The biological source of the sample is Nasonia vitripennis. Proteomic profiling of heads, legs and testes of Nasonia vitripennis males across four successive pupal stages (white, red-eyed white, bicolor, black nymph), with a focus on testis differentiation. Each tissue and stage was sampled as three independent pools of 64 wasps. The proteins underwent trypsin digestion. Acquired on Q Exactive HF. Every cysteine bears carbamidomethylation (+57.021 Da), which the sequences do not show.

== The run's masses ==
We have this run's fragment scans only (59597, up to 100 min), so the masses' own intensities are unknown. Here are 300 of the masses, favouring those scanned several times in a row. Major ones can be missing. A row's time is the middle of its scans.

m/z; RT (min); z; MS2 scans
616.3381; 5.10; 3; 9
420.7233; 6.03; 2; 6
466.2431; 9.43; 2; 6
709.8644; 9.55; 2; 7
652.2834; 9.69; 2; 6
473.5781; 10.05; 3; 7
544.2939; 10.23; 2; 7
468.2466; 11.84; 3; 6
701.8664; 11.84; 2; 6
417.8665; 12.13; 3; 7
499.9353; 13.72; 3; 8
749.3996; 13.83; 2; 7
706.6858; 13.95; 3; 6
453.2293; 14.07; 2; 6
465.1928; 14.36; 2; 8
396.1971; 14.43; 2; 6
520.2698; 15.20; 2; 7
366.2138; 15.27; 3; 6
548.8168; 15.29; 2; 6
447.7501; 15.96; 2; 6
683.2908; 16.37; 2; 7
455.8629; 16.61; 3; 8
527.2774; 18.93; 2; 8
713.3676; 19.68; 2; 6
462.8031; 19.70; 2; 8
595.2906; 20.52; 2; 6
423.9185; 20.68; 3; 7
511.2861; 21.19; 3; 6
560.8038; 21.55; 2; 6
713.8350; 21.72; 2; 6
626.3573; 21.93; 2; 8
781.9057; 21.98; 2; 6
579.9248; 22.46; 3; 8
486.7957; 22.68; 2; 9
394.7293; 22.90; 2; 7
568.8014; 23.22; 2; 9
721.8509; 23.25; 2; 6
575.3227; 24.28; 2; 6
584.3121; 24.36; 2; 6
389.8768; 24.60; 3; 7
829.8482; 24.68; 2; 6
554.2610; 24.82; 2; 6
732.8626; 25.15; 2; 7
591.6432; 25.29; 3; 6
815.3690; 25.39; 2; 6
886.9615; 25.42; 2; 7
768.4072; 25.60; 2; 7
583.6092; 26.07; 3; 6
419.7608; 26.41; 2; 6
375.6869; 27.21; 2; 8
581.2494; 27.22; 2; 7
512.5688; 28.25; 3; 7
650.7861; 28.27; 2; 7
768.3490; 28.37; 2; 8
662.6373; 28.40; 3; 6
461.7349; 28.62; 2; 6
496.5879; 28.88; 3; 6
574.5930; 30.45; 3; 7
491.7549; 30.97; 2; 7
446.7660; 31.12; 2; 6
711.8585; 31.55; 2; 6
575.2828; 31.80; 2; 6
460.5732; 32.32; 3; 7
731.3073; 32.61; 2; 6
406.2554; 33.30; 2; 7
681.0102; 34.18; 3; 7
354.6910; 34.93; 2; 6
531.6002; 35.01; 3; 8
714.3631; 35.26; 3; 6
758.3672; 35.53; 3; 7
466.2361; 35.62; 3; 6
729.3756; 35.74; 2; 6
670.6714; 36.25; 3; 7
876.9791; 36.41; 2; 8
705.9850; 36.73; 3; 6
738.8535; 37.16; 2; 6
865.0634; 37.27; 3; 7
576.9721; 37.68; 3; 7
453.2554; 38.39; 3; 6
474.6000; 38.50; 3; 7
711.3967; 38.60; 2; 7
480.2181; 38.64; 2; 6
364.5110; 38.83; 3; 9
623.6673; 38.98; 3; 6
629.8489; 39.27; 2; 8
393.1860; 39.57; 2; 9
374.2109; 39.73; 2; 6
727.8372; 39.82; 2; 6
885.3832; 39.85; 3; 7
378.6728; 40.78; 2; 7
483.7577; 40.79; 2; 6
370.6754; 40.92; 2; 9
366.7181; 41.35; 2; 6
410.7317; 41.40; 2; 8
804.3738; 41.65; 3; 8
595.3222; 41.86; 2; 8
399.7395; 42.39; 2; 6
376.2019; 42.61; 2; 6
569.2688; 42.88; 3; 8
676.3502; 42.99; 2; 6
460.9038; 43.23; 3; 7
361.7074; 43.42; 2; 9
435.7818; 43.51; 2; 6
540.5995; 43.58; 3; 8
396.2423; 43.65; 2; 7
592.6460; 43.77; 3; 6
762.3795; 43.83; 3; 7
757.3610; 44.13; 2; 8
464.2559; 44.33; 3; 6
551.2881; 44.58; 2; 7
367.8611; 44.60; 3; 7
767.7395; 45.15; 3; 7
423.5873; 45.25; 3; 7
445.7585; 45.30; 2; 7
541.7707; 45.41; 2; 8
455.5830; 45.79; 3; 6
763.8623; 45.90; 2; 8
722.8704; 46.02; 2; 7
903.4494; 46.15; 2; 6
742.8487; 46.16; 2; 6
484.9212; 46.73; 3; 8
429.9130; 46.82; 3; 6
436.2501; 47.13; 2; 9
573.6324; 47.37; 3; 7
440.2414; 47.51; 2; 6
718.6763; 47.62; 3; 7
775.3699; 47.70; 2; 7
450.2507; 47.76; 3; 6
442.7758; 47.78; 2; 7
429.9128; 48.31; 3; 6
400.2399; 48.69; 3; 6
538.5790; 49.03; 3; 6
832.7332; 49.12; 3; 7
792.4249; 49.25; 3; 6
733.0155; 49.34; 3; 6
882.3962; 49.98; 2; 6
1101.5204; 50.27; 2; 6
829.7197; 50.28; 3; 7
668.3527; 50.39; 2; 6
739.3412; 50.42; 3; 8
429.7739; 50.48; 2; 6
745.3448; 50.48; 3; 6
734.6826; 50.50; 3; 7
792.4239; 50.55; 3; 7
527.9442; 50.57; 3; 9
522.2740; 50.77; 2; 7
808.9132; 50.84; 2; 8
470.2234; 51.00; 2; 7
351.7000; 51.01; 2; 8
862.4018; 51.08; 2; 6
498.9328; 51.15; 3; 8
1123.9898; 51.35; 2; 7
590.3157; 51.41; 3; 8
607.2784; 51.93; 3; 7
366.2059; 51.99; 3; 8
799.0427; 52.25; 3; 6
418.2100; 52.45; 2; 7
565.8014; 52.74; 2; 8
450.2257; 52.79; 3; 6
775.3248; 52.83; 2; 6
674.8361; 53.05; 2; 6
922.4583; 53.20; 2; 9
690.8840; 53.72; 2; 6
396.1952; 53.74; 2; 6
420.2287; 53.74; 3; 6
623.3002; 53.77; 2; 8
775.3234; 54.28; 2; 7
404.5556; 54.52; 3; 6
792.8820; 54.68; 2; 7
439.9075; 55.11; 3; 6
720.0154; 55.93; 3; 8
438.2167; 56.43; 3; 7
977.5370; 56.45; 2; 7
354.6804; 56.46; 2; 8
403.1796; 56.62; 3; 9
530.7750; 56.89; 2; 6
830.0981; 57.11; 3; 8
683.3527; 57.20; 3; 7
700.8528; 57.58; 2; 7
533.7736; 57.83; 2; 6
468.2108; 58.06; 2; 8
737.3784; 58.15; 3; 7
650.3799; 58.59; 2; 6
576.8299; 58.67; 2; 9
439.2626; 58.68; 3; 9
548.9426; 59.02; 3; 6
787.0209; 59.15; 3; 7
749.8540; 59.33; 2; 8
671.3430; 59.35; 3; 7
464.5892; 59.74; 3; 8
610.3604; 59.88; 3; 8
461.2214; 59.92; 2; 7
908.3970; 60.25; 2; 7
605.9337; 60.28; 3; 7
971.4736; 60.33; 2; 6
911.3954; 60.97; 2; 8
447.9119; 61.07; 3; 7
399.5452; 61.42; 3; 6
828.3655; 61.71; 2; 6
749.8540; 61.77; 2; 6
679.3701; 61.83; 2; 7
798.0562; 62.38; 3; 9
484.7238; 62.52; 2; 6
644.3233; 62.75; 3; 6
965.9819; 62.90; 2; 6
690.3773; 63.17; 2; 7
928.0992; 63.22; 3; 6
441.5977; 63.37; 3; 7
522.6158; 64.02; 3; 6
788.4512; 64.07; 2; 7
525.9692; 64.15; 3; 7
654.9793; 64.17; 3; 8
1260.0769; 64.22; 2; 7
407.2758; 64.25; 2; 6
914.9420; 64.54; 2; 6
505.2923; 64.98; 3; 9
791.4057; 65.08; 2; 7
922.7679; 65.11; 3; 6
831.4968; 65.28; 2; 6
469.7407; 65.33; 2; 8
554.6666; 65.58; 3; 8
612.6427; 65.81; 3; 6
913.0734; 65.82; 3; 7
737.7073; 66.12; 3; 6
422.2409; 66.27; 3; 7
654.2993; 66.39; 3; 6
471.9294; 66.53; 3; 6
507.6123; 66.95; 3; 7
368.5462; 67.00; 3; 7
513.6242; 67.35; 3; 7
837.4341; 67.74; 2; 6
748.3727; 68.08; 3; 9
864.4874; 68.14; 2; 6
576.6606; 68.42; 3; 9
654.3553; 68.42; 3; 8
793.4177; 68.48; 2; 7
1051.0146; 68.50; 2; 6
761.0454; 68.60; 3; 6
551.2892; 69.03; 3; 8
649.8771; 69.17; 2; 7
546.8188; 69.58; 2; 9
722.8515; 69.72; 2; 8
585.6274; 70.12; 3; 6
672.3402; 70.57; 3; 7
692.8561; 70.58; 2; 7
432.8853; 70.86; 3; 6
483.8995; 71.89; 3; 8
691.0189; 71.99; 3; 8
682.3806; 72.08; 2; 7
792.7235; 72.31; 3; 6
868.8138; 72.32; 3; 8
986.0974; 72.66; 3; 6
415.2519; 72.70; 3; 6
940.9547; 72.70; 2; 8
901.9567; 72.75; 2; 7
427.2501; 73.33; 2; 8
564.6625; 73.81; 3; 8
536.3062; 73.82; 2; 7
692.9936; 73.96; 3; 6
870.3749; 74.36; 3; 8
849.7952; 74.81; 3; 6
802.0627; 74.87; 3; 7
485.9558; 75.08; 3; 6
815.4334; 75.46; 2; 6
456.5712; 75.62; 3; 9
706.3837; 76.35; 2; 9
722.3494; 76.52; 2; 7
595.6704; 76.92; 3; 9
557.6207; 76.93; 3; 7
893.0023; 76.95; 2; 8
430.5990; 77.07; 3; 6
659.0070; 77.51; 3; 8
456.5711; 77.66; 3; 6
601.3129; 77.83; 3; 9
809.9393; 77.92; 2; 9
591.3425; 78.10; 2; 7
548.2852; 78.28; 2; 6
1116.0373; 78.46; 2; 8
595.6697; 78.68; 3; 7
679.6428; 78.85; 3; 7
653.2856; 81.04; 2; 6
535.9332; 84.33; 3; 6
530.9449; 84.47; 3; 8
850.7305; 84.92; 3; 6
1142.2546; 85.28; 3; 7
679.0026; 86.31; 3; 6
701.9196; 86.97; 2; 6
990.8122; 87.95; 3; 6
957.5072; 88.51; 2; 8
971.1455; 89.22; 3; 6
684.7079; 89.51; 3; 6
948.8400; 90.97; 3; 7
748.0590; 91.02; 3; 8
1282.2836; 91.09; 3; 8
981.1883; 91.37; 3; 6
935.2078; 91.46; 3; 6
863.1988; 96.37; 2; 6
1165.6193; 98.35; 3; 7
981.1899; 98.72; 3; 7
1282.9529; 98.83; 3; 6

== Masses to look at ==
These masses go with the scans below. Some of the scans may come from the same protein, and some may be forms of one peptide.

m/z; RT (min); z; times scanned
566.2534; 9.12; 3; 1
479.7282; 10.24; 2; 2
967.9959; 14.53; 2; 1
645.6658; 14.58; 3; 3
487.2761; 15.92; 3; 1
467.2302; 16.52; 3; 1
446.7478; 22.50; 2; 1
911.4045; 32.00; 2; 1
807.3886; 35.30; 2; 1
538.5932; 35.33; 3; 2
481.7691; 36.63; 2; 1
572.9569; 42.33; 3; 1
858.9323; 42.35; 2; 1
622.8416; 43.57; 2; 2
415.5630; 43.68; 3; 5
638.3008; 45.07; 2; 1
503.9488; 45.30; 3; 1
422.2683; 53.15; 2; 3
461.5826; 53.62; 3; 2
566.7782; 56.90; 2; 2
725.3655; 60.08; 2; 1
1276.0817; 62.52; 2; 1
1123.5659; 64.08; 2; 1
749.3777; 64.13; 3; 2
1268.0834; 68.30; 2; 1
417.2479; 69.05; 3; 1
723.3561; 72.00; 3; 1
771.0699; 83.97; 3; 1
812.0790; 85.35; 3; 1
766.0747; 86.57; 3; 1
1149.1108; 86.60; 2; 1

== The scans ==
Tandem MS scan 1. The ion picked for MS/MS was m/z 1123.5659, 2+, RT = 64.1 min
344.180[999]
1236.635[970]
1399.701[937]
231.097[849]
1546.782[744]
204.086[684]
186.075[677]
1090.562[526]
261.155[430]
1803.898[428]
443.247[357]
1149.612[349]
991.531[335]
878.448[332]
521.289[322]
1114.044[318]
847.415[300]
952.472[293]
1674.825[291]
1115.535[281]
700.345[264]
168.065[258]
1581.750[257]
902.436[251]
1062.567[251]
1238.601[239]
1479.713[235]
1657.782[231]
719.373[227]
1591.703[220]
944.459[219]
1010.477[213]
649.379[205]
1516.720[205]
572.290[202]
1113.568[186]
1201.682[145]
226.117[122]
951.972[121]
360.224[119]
What it could be: {"TEIVEQFYSSALNDKTTATK": 0.99}
Peak identities: 344.18 is b3, 1236.64 is y12, 1399.70 is y13, 231.10 is b2, 1546.78 is y14, 443.25 is b4, 1149.61 is y11, 991.53 is y9, 878.45 is y8, 521.29 is y5, 847.42 is b7, 1674.83 is y15, 700.35 is b6, 902.44 is y16^2, 1062.57 is y10, 1657.78 is y15-17, 1010.48 is b8, 649.38 is y6, 572.29 is b5, 951.97 is y17^2

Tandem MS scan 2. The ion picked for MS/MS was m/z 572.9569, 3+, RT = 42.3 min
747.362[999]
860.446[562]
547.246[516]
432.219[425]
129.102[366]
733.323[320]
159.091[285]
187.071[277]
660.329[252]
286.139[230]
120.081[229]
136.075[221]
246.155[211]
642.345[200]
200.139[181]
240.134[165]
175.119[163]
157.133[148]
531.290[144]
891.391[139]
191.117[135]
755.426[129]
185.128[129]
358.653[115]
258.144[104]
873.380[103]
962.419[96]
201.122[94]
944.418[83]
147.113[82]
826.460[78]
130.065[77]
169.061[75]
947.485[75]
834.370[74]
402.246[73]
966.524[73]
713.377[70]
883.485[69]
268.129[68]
What it could be: {"IAEKEALAGTWDGEAR": 0.99}
Peak identities: 547.25 is y5, 432.22 is y4, 733.32 is y6, 159.09 is imm(W), 246.16 is y2, 642.35 is b6, 240.13 is int. EK-18, 175.12 is y1, 157.13 is a2, 891.39 is y8, 755.43 is b7, 185.13 is b2, 358.65 is y6-17^2, 258.14 is int. EK, 873.38 is y8-18, 962.42 is y9, 944.42 is y9-18, 826.46 is b8, 834.37 is y7, 966.52 is b10-18, 883.49 is b9
Another precursor seems to contribute: EGVLSEENLR/2 at m/z 573.29, with 187.07 is b2, 286.14 is b3, 402.25 is y3, 531.29 is y4, 660.33 is y5, 747.36 is y6, 860.45 is y7

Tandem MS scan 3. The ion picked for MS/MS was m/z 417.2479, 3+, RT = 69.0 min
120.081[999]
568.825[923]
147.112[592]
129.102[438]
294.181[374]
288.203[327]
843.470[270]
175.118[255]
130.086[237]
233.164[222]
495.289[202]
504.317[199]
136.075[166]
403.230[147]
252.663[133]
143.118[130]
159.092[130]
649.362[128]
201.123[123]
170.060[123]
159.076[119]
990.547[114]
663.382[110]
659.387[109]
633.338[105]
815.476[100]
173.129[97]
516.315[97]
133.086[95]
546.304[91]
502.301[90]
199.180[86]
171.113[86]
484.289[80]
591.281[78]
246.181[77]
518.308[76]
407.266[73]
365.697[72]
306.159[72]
What it could be: {"LFRLESPLFK": 0.98}
Peak identities: 120.08 is imm(F), 568.83 is y9^2, 147.11 is y1, 129.10 is y1-18, 294.18 is y2, 843.47 is b7, 130.09 is y1-17, 233.16 is a2, 495.29 is y8^2, 504.32 is y4, 252.66 is y4^2, 659.39 is b5, 815.48 is a7, 546.30 is int. FRLE, 407.27 is y3

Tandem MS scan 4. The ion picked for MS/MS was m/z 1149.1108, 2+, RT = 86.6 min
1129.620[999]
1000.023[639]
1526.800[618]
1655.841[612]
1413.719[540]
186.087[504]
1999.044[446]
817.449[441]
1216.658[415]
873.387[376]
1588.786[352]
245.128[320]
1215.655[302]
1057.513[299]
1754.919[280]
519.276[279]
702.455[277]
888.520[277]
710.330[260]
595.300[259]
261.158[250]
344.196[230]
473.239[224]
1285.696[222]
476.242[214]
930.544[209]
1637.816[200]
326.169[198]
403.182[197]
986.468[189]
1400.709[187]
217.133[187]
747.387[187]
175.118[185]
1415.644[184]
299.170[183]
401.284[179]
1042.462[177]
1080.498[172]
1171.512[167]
What it could be: {"IFVSFLGMDGVPATLATVSNQK as its M+2 isotope": 0.90}
Peak identities: 1129.62 is y11, 1588.79 is y16, 261.16 is b2, 1285.70 is y13, 476.24 is y4, 1400.71 is y14, 747.39 is y7

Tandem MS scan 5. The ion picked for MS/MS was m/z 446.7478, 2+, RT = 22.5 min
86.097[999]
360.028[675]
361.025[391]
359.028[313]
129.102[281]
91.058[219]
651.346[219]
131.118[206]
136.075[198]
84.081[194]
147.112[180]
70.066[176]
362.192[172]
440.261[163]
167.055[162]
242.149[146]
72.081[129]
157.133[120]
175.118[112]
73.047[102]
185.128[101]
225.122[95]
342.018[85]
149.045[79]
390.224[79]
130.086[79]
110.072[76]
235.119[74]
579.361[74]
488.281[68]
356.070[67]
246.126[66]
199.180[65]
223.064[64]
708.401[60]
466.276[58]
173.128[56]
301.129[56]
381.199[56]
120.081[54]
What it could be: {"LQYANGVK": 0.90}
Peak identities: 86.10 is imm(L/I), 129.10 is y1-18, 651.35 is y6, 136.08 is imm(Y), 84.08 is imm(K-17), 147.11 is y1, 242.15 is b2, 72.08 is imm(V), 225.12 is b2-17, 130.09 is y1-17, 488.28 is y5

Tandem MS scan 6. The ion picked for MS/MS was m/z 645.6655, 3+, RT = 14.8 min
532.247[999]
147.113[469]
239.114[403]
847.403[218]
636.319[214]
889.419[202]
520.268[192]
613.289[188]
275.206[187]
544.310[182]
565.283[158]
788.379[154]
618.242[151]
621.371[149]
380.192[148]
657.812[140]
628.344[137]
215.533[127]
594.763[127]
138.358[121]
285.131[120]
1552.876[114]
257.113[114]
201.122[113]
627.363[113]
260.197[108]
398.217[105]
What it could be: {"IKHEIPAEQTEDGPDKK": 0.90}
Peak identities: 147.11 is y1, 847.40 is y15^2, 889.42 is y8, 275.21 is y2, 544.31 is y5, 788.38 is y7, 621.37 is b5, 380.19 is int. HEI, 657.81 is y12^2

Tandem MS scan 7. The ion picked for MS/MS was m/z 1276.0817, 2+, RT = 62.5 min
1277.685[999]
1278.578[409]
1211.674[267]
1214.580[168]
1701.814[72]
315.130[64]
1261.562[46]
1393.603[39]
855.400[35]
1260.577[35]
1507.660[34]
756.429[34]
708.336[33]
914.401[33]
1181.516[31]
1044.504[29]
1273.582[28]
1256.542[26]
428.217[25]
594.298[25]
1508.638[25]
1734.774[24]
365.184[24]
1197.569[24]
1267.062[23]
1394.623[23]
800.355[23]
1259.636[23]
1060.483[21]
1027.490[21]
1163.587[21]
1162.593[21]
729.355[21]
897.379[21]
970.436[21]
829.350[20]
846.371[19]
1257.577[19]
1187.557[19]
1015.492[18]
What it could be: {"ANEIFNQNLNDPPNDFNTQM[Oxidation]AK": 0.99}
Peak identities: 1278.58 is y11, 1214.58 is y11-64, 315.13 is b3, 1261.56 is y11-17, 1393.60 is y12, 855.40 is y7, 1260.58 is y11-18, 1507.66 is y13, 708.34 is y6, 914.40 is b8-17, 1181.52 is y10, 1044.50 is b9, 1273.58 is b11, 1256.54 is b11-17, 428.22 is b4, 594.30 is y5, 1734.77 is y15, 365.18 is y3, 1267.06 is precursor-18^2, 800.36 is b7-17, 1027.49 is b9-17, 970.44 is y8

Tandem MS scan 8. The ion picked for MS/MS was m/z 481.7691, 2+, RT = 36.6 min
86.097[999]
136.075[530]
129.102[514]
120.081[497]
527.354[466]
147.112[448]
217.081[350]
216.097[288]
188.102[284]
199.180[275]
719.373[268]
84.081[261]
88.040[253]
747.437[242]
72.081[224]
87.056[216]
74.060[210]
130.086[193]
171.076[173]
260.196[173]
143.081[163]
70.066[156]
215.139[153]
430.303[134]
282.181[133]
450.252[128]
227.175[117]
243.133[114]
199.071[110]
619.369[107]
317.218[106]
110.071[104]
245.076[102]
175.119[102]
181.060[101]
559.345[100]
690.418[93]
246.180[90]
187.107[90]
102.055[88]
What it could be: {"NTGYPLAVK": 0.99}
Peak identities: 86.10 is imm(L/I), 136.08 is imm(Y), 129.10 is y1-18, 527.35 is y5, 147.11 is y1, 216.10 is b2, 188.10 is a2, 84.08 is imm(K-17), 747.44 is y7, 72.08 is imm(V), 87.06 is a1, 74.06 is imm(T), 130.09 is y1-17, 70.07 is imm(P), 430.30 is y4, 282.18 is int. PLA, 199.07 is b2-17, 317.22 is y3, 690.42 is y6, 246.18 is y2

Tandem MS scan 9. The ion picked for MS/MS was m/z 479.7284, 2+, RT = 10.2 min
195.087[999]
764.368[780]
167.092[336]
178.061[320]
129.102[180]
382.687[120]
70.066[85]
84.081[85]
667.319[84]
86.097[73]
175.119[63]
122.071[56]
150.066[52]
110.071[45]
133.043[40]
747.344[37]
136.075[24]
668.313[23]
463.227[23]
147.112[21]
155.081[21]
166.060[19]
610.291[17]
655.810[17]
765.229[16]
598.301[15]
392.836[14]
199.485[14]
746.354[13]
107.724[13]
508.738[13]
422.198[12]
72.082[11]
What it could be: {"GHPGFSSNR": 0.99}
Peak identities: 195.09 is b2, 764.37 is y7, 167.09 is a2, 382.69 is y7^2, 70.07 is imm(P), 667.32 is y6, 175.12 is y1, 110.07 is imm(H), 747.34 is y7-17, 463.23 is y4, 155.08 is int. PG, 610.29 is y5, 746.35 is y7-18

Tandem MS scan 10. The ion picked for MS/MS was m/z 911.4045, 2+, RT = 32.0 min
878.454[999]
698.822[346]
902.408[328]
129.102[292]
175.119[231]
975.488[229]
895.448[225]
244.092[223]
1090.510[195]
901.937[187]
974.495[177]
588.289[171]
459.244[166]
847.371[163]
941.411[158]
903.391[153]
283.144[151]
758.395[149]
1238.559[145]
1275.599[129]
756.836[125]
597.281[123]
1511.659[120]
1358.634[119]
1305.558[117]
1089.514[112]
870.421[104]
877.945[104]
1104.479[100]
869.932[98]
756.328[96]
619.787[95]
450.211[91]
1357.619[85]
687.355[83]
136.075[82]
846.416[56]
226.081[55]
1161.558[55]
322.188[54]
What it could be: {"FYDGTGGNDHAVEHFR": 0.99}
Peak identities: 698.82 is y13^2, 902.41 is precursor-18^2, 175.12 is y1, 895.45 is y7, 588.29 is y4, 459.24 is y3, 283.14 is a2, 758.40 is y6, 1238.56 is y11, 756.84 is y14^2 M+1, 1511.66 is y14, 756.33 is y14^2, 619.79 is y11^2, 687.36 is y5, 136.08 is imm(Y), 322.19 is y2

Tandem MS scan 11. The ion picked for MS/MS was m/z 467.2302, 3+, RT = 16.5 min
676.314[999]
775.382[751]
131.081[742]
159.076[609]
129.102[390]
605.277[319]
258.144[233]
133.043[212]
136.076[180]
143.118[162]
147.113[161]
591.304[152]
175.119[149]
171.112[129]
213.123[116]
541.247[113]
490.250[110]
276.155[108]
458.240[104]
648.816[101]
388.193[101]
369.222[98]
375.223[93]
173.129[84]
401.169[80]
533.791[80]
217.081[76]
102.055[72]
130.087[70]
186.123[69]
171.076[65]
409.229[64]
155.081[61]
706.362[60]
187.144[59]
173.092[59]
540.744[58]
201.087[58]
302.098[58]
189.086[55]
What it could be: {"TDDENRQGIPPR as its M+2 isotope": 0.80}
Peak identities: 591.30 is y10^2, 175.12 is y1, 648.82 is y11^2, 369.22 is y3, 533.79 is y9^2, 217.08 is b2, 102.06 is imm(E), 189.09 is a2

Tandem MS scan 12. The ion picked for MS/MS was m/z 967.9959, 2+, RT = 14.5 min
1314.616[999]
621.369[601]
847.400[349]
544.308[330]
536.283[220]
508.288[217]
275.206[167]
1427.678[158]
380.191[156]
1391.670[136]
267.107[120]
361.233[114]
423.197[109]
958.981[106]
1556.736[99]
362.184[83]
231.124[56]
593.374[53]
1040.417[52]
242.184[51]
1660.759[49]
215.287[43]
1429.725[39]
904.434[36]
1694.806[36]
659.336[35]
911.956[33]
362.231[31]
Same neutral mass as scan 6, in a different charge state and at about the same time. The peaks in common include that scan's b5, y2, y5 and y15^2.
What it could be: {"IKHEIPAEQTEDGPDKK": 0.90}
Peak identities: 1314.62 is y12, 621.37 is b5, 847.40 is y15^2, 544.31 is y5, 508.29 is b4, 275.21 is y2, 1427.68 is y13, 380.19 is int. HEI, 1391.67 is b12, 267.11 is int. HE, 361.23 is b3-18, 958.98 is precursor-18^2, 1556.74 is y14, 362.18 is int. HEI-18, 593.37 is a5, 242.18 is b2, 1660.76 is b15, 659.34 is y6

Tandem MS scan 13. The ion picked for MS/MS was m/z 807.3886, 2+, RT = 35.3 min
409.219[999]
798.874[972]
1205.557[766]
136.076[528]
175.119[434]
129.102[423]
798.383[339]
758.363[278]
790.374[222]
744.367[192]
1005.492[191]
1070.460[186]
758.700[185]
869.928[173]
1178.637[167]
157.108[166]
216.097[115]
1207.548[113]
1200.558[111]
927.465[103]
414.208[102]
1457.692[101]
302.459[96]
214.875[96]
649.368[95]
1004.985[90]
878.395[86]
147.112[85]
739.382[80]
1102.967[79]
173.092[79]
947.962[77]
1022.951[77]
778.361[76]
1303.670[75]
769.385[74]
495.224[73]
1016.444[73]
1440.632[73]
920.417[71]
What it could be: {"RQEAINSGAYDFSR": 0.90}
Peak identities: 409.22 is y3, 798.87 is precursor-17^2, 1205.56 is b11, 136.08 is imm(Y), 175.12 is y1, 798.38 is precursor-18^2, 157.11 is y1-18, 216.10 is int. SGA, 1200.56 is y11, 927.47 is b9, 414.21 is b3, 1016.44 is y9, 1440.63 is y13-17

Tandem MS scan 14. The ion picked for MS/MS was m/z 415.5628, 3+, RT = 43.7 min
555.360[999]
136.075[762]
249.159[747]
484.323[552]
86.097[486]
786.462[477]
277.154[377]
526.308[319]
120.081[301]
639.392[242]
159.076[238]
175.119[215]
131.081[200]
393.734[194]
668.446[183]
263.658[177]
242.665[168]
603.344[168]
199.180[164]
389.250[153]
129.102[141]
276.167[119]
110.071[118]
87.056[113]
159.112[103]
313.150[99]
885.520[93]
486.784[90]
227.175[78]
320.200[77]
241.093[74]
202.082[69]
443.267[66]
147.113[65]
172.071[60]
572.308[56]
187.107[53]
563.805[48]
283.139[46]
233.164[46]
What it could be: {"TGNSVFLHITR": 0.99}
Peak identities: 86.10 is imm(L/I), 786.46 is y6, 526.31 is y4, 120.08 is imm(F), 639.39 is y5, 159.08 is b2, 175.12 is y1, 131.08 is a2, 393.73 is y6^2, 263.66 is y4^2, 389.25 is y3, 276.17 is y2, 110.07 is imm(H), 87.06 is imm(N), 159.11 is int. SV-28, 486.78 is y8^2, 320.20 is y5^2, 202.08 is int. NS, 443.27 is y7^2, 172.07 is int. GN, 187.11 is int. SV, 563.81 is y10-17^2

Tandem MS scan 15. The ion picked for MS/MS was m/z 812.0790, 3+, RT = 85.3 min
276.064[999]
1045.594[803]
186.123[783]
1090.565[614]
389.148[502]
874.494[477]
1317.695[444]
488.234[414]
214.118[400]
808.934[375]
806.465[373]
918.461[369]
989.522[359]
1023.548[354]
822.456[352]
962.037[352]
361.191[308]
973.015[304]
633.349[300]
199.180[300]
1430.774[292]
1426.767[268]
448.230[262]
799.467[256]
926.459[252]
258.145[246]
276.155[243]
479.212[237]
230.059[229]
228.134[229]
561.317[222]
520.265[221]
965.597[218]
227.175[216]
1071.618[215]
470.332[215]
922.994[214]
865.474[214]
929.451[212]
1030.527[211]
What it could be: {"CDLTTNLWLNLTDGAILCGRK": 0.99}
Peak identities: 276.06 is b2, 1090.57 is y10, 389.15 is b3, 874.49 is y8, 1317.70 is y12, 808.93 is y14^2, 989.52 is y9, 1023.55 is y18^2, 973.02 is y17^2, 633.35 is y5, 1430.77 is y13, 520.27 is y4, 865.47 is y15^2

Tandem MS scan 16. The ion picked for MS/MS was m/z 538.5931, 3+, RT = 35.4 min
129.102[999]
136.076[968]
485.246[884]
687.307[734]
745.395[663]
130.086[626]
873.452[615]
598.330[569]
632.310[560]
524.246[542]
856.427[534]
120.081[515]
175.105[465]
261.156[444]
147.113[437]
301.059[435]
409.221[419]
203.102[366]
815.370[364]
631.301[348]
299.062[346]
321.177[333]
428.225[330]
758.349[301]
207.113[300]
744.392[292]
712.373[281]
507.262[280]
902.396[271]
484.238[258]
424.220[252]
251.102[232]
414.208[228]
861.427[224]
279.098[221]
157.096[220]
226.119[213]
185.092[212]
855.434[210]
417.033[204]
What it could be: {"RQEAINSGAYDFSR": 0.99}
Peak identities: 136.08 is imm(Y), 485.25 is b4, 687.31 is y5, 598.33 is b5, 524.25 is y4, 856.43 is b8, 120.08 is imm(F), 409.22 is y3, 815.37 is y7, 758.35 is y6, 712.37 is b6, 902.40 is y8, 414.21 is b3

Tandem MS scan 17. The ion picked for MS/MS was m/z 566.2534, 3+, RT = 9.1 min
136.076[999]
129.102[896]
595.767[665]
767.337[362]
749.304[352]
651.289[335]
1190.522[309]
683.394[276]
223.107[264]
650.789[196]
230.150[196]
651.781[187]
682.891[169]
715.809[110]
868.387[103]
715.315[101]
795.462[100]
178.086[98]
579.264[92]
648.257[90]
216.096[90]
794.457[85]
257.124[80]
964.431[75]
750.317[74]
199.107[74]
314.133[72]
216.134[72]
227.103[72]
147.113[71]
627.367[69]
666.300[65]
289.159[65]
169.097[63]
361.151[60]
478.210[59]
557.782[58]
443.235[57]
What it could be: {"YSQQPESKTDDENR": 0.90}
Peak identities: 136.08 is imm(Y), 595.77 is y10^2, 767.34 is y13^2, 749.30 is y6, 651.29 is y11-17^2, 1190.52 is y10, 223.11 is a2, 650.79 is y11-18^2, 230.15 is int. KT, 648.26 is y5, 216.10 is int. SQ, 257.12 is int. QQ, 964.43 is y8, 199.11 is int. PE-28, 314.13 is int. PES, 216.13 is int. SK, 227.10 is int. PE, 289.16 is y2, 361.15 is b3-18

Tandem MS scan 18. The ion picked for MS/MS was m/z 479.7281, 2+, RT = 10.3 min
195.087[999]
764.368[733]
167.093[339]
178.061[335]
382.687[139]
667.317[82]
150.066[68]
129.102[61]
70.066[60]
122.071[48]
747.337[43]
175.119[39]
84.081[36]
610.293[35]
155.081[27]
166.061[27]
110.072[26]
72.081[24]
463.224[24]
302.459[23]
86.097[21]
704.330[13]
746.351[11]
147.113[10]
Same precursor as scan 9 and at about the same time. Shared peaks include scan 9's b2, y1, y4, y5, y6, y7 and y7^2.
What it could be: {"GHPGFSSNR": 0.99}
Peak identities: 195.09 is b2, 764.37 is y7, 167.09 is a2, 382.69 is y7^2, 667.32 is y6, 70.07 is imm(P), 747.34 is y7-17, 175.12 is y1, 610.29 is y5, 155.08 is int. PG, 110.07 is imm(H), 463.22 is y4, 746.35 is y7-18

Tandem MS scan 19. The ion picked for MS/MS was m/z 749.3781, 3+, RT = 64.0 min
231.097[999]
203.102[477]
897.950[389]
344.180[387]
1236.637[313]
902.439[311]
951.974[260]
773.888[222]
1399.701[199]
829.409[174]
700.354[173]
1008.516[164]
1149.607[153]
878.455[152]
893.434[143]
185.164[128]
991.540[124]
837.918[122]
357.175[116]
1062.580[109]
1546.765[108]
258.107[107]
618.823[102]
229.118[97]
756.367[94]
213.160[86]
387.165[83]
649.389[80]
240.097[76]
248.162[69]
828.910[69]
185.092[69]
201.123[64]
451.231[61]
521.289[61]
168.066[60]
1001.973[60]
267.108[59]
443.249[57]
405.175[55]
Same neutral mass as scan 1, in a different charge state and at about the same time. Shared peaks include scan 1's y9, y10, y11, y12, y13, y14, y16^2 and y17^2.
What it could be: {"TEIVEQFYSSALNDKTTATK": 0.99}
Peak identities: 231.10 is b2, 203.10 is a2, 344.18 is b3, 1236.64 is y12, 902.44 is y16^2, 951.97 is y17^2, 773.89 is y14^2, 1399.70 is y13, 829.41 is b7-18, 700.35 is b6, 1008.52 is y18^2, 1149.61 is y11, 878.46 is y8, 893.43 is y16-18^2, 185.16 is int. IV-28, 991.54 is y9, 837.92 is y15^2, 357.18 is int. VEQ, 1062.58 is y10, 1546.77 is y14, 258.11 is int. EQ, 618.82 is y12^2, 229.12 is int. VE, 213.16 is int. IV, 387.17 is int. EQF-18, 649.39 is y6, 240.10 is int. EQ-18, 248.16 is y2, 828.91 is y15-18^2, 201.12 is int. VE-28, 521.29 is y5, 443.25 is b4, 405.18 is int. EQF

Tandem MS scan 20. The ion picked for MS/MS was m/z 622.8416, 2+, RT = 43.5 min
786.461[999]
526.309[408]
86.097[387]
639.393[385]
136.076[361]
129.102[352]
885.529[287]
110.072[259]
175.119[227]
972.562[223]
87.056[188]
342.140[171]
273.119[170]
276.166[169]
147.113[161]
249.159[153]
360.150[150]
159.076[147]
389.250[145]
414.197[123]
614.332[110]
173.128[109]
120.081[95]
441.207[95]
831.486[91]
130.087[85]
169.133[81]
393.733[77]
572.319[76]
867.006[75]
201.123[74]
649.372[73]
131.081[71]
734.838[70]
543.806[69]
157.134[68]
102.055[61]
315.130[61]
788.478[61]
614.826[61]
The same neutral mass as scan 14, in a different charge state and at about the same time. Shared peaks include that scan's b2, y1, y2, y3, y4, y5, y6 and y6^2.
What it could be: {"TGNSVFLHITR": 0.99}
Peak identities: 786.46 is y6, 526.31 is y4, 86.10 is imm(L/I), 639.39 is y5, 885.53 is y7, 110.07 is imm(H), 175.12 is y1, 972.56 is y8, 87.06 is imm(N), 342.14 is b4-18, 273.12 is b3, 276.17 is y2, 360.15 is b4, 159.08 is b2, 389.25 is y3, 614.33 is precursor-17^2, 120.08 is imm(F), 441.21 is b5-18, 393.73 is y6^2, 572.32 is y10^2, 131.08 is a2, 543.81 is y9^2

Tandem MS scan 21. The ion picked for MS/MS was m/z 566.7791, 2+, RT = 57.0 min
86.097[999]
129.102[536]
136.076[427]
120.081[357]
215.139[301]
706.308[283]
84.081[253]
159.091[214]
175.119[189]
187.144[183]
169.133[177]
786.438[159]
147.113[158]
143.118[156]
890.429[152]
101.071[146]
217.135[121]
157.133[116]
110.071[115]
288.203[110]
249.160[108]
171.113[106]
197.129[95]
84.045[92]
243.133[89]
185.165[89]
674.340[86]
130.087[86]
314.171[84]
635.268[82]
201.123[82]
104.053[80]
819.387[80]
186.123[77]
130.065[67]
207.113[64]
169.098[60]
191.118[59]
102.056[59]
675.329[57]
What it could be: {"EIAIACWNR": 0.90}
Peak identities: 86.10 is imm(L/I), 215.14 is a2, 706.31 is y5, 159.09 is imm(W), 175.12 is y1, 890.43 is y7, 84.05 is imm(E-18), 243.13 is b2, 314.17 is b3, 635.27 is y4, 819.39 is y6, 102.06 is a1

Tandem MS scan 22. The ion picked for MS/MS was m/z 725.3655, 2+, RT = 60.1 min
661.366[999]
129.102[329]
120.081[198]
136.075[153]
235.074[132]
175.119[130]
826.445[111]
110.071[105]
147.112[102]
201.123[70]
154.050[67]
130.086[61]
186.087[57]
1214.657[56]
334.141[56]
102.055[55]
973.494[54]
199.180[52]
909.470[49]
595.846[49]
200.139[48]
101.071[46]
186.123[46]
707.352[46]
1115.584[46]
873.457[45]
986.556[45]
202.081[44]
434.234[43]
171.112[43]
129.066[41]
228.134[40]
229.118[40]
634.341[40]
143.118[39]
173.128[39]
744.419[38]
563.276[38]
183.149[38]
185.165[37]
What it could be: {"SM[Oxidation]VELELELNQK as its M+1 isotope": 0.99}
Peak identities: 129.10 is y1-18, 235.07 is b2, 147.11 is y1, 130.09 is y1-17, 1214.66 is y10, 334.14 is b3, 102.06 is imm(E), 101.07 is imm(Q), 1115.58 is y9, 873.46 is y7, 986.56 is y8, 744.42 is y6

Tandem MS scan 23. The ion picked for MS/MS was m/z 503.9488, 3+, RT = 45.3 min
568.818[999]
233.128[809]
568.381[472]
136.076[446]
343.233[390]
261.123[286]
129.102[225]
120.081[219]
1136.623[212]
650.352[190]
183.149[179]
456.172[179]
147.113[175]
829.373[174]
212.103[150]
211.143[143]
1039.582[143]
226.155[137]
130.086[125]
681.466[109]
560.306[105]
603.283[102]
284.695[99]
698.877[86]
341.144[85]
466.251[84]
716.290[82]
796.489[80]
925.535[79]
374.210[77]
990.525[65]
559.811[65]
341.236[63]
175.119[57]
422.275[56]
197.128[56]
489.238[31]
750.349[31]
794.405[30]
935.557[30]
What it could be: {"IPYPNEDLPKPVK": 0.99}
Peak identities: 568.82 is y10^2, 233.13 is int. PY-28, 568.38 is y5, 136.08 is imm(Y), 343.23 is y3, 261.12 is int. PY, 129.10 is y1-18, 1136.62 is y10, 650.35 is y11^2, 183.15 is a2, 456.17 is int. PNED, 147.11 is y1, 829.37 is b7, 212.10 is int. PN, 211.14 is b2, 1039.58 is y9, 226.16 is int. PK, 130.09 is y1-17, 681.47 is y6, 560.31 is y10-17^2, 284.70 is y5^2, 698.88 is y12^2, 341.14 is int. PNE, 466.25 is y12^3, 716.29 is int. PYPNED, 796.49 is y7, 925.54 is y8, 374.21 is b3, 559.81 is y10-18^2, 341.24 is y6^2, 422.28 is int. PKPV, 197.13 is int. PV

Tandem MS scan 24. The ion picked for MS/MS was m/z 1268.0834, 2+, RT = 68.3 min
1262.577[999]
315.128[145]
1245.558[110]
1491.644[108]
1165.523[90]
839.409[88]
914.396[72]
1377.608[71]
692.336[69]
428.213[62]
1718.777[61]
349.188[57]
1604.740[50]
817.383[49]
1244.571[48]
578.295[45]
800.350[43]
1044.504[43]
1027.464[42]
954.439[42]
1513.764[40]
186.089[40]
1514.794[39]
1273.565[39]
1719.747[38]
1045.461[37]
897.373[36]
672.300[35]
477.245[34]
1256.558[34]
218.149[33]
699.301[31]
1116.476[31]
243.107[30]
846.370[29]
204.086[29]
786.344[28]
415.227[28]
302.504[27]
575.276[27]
Compared with scan 7, the neutral mass is about 16.00 Da lighter. Shared peaks include that scan's b3, b4, b9 and b11. Shifted by that mass: that scan's y3 to 349.19, y5 to 578.30, y6 to 692.34, y7 to 839.41, y8 to 954.44.
What it could be: {"ANEIFNQNLNDPPNDFNTQMAK": 0.99}
Peak identities: 1262.58 is y11, 315.13 is b3, 1245.56 is y11-17, 1491.64 is y13, 1165.52 is y10, 839.41 is y7, 914.40 is b8-17, 1377.61 is y12, 692.34 is y6, 428.21 is b4, 1718.78 is y15, 349.19 is y3, 1604.74 is y14, 817.38 is b7, 1244.57 is y11-18, 578.30 is y5, 800.35 is b7-17, 1044.50 is b9, 1027.46 is b9-17, 954.44 is y8, 186.09 is b2, 1273.57 is b11, 1045.46 is y18-18^2, 672.30 is b6-17, 477.25 is y4, 1256.56 is b11-17, 218.15 is y2, 243.11 is int. NQ, 575.28 is b5

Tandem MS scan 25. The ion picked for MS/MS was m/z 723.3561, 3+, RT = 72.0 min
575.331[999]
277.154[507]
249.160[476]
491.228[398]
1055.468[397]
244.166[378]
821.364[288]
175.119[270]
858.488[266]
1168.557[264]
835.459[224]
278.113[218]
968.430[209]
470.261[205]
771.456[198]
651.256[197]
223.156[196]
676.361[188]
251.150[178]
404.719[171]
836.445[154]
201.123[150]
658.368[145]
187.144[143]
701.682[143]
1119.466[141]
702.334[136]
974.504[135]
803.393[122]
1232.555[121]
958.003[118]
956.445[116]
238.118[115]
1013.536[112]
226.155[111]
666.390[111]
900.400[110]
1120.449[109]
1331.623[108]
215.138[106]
What it could be: {"YNYEEKYEIVLM[Oxidation]PGFVR as its M+2 isotope": 0.80}
Peak identities: 575.33 is y5, 175.12 is y1, 835.46 is y7, 278.11 is b2, 771.46 is y7-64, 658.37 is y6-64, 1119.47 is b8, 1232.56 is b9, 1331.62 is b10

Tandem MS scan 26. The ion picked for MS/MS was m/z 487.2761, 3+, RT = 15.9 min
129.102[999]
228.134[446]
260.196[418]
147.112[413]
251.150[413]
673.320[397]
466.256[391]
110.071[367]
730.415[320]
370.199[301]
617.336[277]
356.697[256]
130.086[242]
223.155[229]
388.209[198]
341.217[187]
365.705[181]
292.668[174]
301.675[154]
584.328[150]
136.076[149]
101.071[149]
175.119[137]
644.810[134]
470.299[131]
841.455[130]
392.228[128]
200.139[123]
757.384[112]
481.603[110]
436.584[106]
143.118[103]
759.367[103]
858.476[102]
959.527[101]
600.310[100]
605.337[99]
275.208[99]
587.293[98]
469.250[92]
What it could be: {"HLHLTQLNNNKK": 0.99}
Peak identities: 129.10 is y1-18, 228.13 is int. LN, 147.11 is y1, 251.15 is b2, 110.07 is imm(H), 730.42 is y6, 370.20 is b3-18, 617.34 is y5, 356.70 is b6-18^2, 130.09 is y1-17, 223.16 is a2, 388.21 is b3, 365.71 is b6^2, 292.67 is b5-18^2, 301.68 is b5^2, 584.33 is b5-18, 101.07 is imm(Q), 841.46 is y7-17, 200.14 is int. LN-28, 481.60 is precursor-17^3, 858.48 is y7, 959.53 is y8, 600.31 is y5-17, 605.34 is y10^2, 275.21 is y2

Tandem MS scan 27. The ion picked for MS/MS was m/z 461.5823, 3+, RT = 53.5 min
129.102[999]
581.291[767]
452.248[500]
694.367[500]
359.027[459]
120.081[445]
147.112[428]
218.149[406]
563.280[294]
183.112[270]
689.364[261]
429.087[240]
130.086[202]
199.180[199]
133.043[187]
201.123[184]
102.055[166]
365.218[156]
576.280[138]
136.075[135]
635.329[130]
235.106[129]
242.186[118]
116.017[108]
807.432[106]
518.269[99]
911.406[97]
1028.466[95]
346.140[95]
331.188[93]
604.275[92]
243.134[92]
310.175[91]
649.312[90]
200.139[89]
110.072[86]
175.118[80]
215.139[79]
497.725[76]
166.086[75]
What it could be: {"IKLSSCLESFAK": 0.99}
Peak identities: 129.10 is y1-18, 581.29 is y5, 452.25 is y4, 120.08 is imm(F), 147.11 is y1, 218.15 is y2, 563.28 is y5-18, 183.11 is y3^2, 689.36 is b6, 130.09 is y1-17, 133.04 is imm(C(cam)), 201.12 is y2-17, 102.06 is imm(E), 365.22 is y3, 635.33 is y11^2, 235.11 is int. SF, 242.19 is b2, 1028.47 is y9, 243.13 is int. LE, 200.14 is y2-18, 215.14 is int. LE-28

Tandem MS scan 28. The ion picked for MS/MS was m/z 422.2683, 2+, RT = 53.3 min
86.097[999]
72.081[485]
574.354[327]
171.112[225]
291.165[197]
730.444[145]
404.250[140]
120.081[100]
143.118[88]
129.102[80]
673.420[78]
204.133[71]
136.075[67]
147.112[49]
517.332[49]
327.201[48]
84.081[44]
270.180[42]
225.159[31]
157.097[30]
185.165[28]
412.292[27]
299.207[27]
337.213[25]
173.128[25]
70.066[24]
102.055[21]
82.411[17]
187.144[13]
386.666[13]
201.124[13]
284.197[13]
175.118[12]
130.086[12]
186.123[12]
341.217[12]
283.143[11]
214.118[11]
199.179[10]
What it could be: {"LGVGLLSGK": 0.99}
Peak identities: 86.10 is imm(L/I), 72.08 is imm(V), 574.35 is y6, 171.11 is b2, 291.17 is y3, 730.44 is y8, 404.25 is y4, 143.12 is a2, 129.10 is y1-18, 673.42 is y7, 204.13 is y2, 147.11 is y1, 517.33 is y5, 327.20 is b4, 84.08 is imm(K-17), 270.18 is b3, 157.10 is int. GV, 299.21 is a4, 337.21 is y7^2, 173.13 is int. LS-28, 201.12 is int. LS, 284.20 is int. GLL, 130.09 is y1-17, 186.12 is y2-18, 214.12 is int. GVG

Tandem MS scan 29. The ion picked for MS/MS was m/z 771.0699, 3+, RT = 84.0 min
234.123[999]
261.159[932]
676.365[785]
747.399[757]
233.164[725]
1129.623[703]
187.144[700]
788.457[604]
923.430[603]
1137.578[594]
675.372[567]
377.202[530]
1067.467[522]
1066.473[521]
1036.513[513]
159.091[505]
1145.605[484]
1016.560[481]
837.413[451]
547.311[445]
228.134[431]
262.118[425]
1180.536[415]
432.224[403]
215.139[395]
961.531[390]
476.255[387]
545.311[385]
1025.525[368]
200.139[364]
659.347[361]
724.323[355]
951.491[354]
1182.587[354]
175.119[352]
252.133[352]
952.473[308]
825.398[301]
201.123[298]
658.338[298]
What it could be: {"IFVSFLGM[Oxidation]DGVPATLATVSNQK": 0.90}
Peak identities: 261.16 is b2, 676.37 is y6, 747.40 is y7, 233.16 is a2, 1129.62 is y11, 961.53 is y9, 1182.59 is b11

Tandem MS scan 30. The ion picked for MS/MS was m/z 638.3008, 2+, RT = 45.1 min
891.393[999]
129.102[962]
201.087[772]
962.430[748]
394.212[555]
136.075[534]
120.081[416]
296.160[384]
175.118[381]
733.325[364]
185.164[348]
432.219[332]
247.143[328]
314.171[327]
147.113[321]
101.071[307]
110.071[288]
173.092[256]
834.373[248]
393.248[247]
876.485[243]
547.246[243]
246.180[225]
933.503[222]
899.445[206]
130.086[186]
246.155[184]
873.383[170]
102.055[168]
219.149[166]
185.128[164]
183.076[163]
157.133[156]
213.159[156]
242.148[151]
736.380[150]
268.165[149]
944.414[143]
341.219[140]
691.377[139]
Against scan 2, this peptide measures about 441.26 Da lighter. Shared peaks include that scan's y1, y2, y4, y5, y6, y7, y8 and y9. Moved by the same mass: scan 2's b6 to 201.09 (b2 here), b7 to 314.17 (b3 here).
What it could be: {"EALAGTWDGEAR": 0.99}
Peak identities: 891.39 is y8, 201.09 is b2, 962.43 is y9, 296.16 is b3-18, 175.12 is y1, 733.33 is y6, 432.22 is y4, 314.17 is b3, 173.09 is a2, 834.37 is y7, 547.25 is y5, 246.16 is y2, 873.38 is y8-18, 102.06 is a1, 185.13 is int. AL, 183.08 is b2-18, 157.13 is int. AL-28, 242.15 is int. LAG, 944.41 is y9-18

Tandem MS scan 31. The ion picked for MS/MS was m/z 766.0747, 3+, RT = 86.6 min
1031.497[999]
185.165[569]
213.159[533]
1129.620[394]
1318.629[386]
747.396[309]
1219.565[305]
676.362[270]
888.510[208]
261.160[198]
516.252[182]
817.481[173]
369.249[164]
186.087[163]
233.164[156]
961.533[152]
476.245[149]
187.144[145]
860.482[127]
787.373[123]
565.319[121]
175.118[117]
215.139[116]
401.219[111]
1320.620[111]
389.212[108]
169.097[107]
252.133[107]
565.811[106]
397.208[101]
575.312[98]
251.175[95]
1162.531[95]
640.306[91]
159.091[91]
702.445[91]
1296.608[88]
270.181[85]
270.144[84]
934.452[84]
What it could be: {"IFVSFLGMDGVPATLATVSNQK as its M+1 isotope": 0.90}
Peak identities: 1129.62 is y11, 747.40 is y7, 676.36 is y6, 261.16 is b2, 233.16 is a2, 961.53 is y9, 476.25 is y4, 860.48 is y8, 565.32 is y11^2, 389.21 is y3, 252.13 is int. PAT-18, 575.31 is y5, 270.14 is int. PAT

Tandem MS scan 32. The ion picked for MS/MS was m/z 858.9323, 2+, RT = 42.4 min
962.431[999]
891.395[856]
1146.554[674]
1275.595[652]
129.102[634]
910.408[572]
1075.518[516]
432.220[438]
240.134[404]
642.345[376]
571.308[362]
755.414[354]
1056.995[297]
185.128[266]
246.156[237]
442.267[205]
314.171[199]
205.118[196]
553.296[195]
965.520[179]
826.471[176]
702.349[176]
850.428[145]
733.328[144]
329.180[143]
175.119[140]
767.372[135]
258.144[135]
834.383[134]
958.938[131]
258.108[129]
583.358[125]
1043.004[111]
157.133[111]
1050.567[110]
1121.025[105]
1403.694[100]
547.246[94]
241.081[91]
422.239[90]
The same neutral mass as scan 2, at another charge and at about the same time. The peaks in common include scan 2's b8, y1, y2, y4, y5, y6, y8 and y9.
What it could be: {"IAEKEALAGTWDGEAR": 0.99}
Peak identities: 962.43 is y9, 891.40 is y8, 1146.55 is y11, 1275.60 is y12, 1075.52 is y10, 432.22 is y4, 240.13 is int. EK-18, 642.35 is b6, 571.31 is b5, 185.13 is b2, 246.16 is y2, 442.27 is b4, 314.17 is b3, 553.30 is b5-18, 826.47 is b8, 702.35 is y13^2, 733.33 is y6, 329.18 is int. AEK, 175.12 is y1, 258.14 is int. EK, 258.11 is int. GEA, 157.13 is a2, 1403.69 is y13, 547.25 is y5

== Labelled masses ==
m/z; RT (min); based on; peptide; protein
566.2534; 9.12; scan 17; YSQQPESKTDDENR; Ubiquitin carboxyl-terminal hydrolase (A0A7M7QS81)
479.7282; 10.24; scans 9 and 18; GHPGFSSNR; Ubiquitin carboxyl-terminal hydrolase (A0A7M7QS81)
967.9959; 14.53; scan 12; IKHEIPAEQTEDGPDKK; Ubiquitin carboxyl-terminal hydrolase (A0A7M7QS81)
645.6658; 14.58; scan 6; IKHEIPAEQTEDGPDKK; Ubiquitin carboxyl-terminal hydrolase (A0A7M7QS81)
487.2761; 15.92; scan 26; HLHLTQLNNNKK; Ubiquitin carboxyl-terminal hydrolase (A0A7M7QS81)
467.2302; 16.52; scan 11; TDDENRQGIPPR as its M+2 isotope (uncertain); Ubiquitin carboxyl-terminal hydrolase (A0A7M7QS81), if the peptide is right
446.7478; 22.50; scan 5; LQYANGVK; Bee-milk protein (A0A7M7QCY3)
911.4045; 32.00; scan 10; FYDGTGGNDHAVEHFR; Ubiquitin carboxyl-terminal hydrolase (A0A7M7QS81)
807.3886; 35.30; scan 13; RQEAINSGAYDFSR; Bee-milk protein (A0A7M7QCY3)
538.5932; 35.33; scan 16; RQEAINSGAYDFSR; Bee-milk protein (A0A7M7QCY3)
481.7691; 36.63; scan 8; NTGYPLAVK; Ubiquitin carboxyl-terminal hydrolase (A0A7M7QS81)
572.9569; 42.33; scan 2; IAEKEALAGTWDGEAR; Ubiquitin carboxyl-terminal hydrolase (A0A7M7QS81)
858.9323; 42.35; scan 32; IAEKEALAGTWDGEAR; Ubiquitin carboxyl-terminal hydrolase (A0A7M7QS81)
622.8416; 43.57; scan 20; TGNSVFLHITR; Ubiquitin carboxyl-terminal hydrolase (A0A7M7QS81)
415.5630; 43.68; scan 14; TGNSVFLHITR; Ubiquitin carboxyl-terminal hydrolase (A0A7M7QS81)
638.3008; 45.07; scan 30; EALAGTWDGEAR; Ubiquitin carboxyl-terminal hydrolase (A0A7M7QS81)
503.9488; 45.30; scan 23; IPYPNEDLPKPVK; Ubiquitin carboxyl-terminal hydrolase (A0A7M7QS81)
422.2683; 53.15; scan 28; LGVGLLSGK; Ubiquitin carboxyl-terminal hydrolase (A0A7M7QS81)
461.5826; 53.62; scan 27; IKLSSCLESFAK; Ubiquitin carboxyl-terminal hydrolase (A0A7M7QS81)
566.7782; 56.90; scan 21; EIAIACWNR; Bee-milk protein (A0A7M7QCY3)
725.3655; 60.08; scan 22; SM[Oxidation]VELELELNQK as its M+1 isotope; Ubiquitin carboxyl-terminal hydrolase (A0A7M7QS81)
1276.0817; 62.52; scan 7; ANEIFNQNLNDPPNDFNTQM[Oxidation]AK; Ubiquitin carboxyl-terminal hydrolase (A0A7M7QS81)
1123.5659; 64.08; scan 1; TEIVEQFYSSALNDKTTATK; Ubiquitin carboxyl-terminal hydrolase (A0A7M7QS81)
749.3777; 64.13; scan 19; TEIVEQFYSSALNDKTTATK; Ubiquitin carboxyl-terminal hydrolase (A0A7M7QS81)
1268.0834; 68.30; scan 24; ANEIFNQNLNDPPNDFNTQMAK; Ubiquitin carboxyl-terminal hydrolase (A0A7M7QS81)
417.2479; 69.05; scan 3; LFRLESPLFK; Bee-milk protein (A0A7M7QCY3)
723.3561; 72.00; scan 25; YNYEEKYEIVLM[Oxidation]PGFVR as its M+2 isotope (uncertain); Ubiquitin carboxyl-terminal hydrolase (A0A7M7QS81), if the peptide is right
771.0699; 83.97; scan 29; IFVSFLGM[Oxidation]DGVPATLATVSNQK; Bee-milk protein (A0A7M7QCY3)
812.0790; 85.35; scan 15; CDLTTNLWLNLTDGAILCGRK; Ubiquitin carboxyl-terminal hydrolase (A0A7M7QS81)
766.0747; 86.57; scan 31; IFVSFLGMDGVPATLATVSNQK as its M+1 isotope; Bee-milk protein (A0A7M7QCY3)
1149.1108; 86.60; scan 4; IFVSFLGMDGVPATLATVSNQK as its M+2 isotope; Bee-milk protein (A0A7M7QCY3)

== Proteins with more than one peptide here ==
- Scans 1, 2, 6, 7, 8, 9, 10, 12, 14, 15, 17, 18, 19, 20, 22, 23, 24, 26, 27, 28, 30 and 32: 16 peptides of Ubiquitin carboxyl-terminal hydrolase (100122689, A0A7M7QS81). These scans cover residues 60-87, 123-135, 150-165, 170-181, 192-237, 283-294, 349-393, 408-416 and 512-543 of its 799 residues. Scans 11 and 25 may belong here too.
- Scans 3, 4, 5, 13, 16, 21, 29 and 31: 5 peptides of Bee-milk protein (100113779, A0A7M7QCY3). These scans cover residues 41-54, 68-89, 211-220, 316-324 and 343-350 of its 426 residues.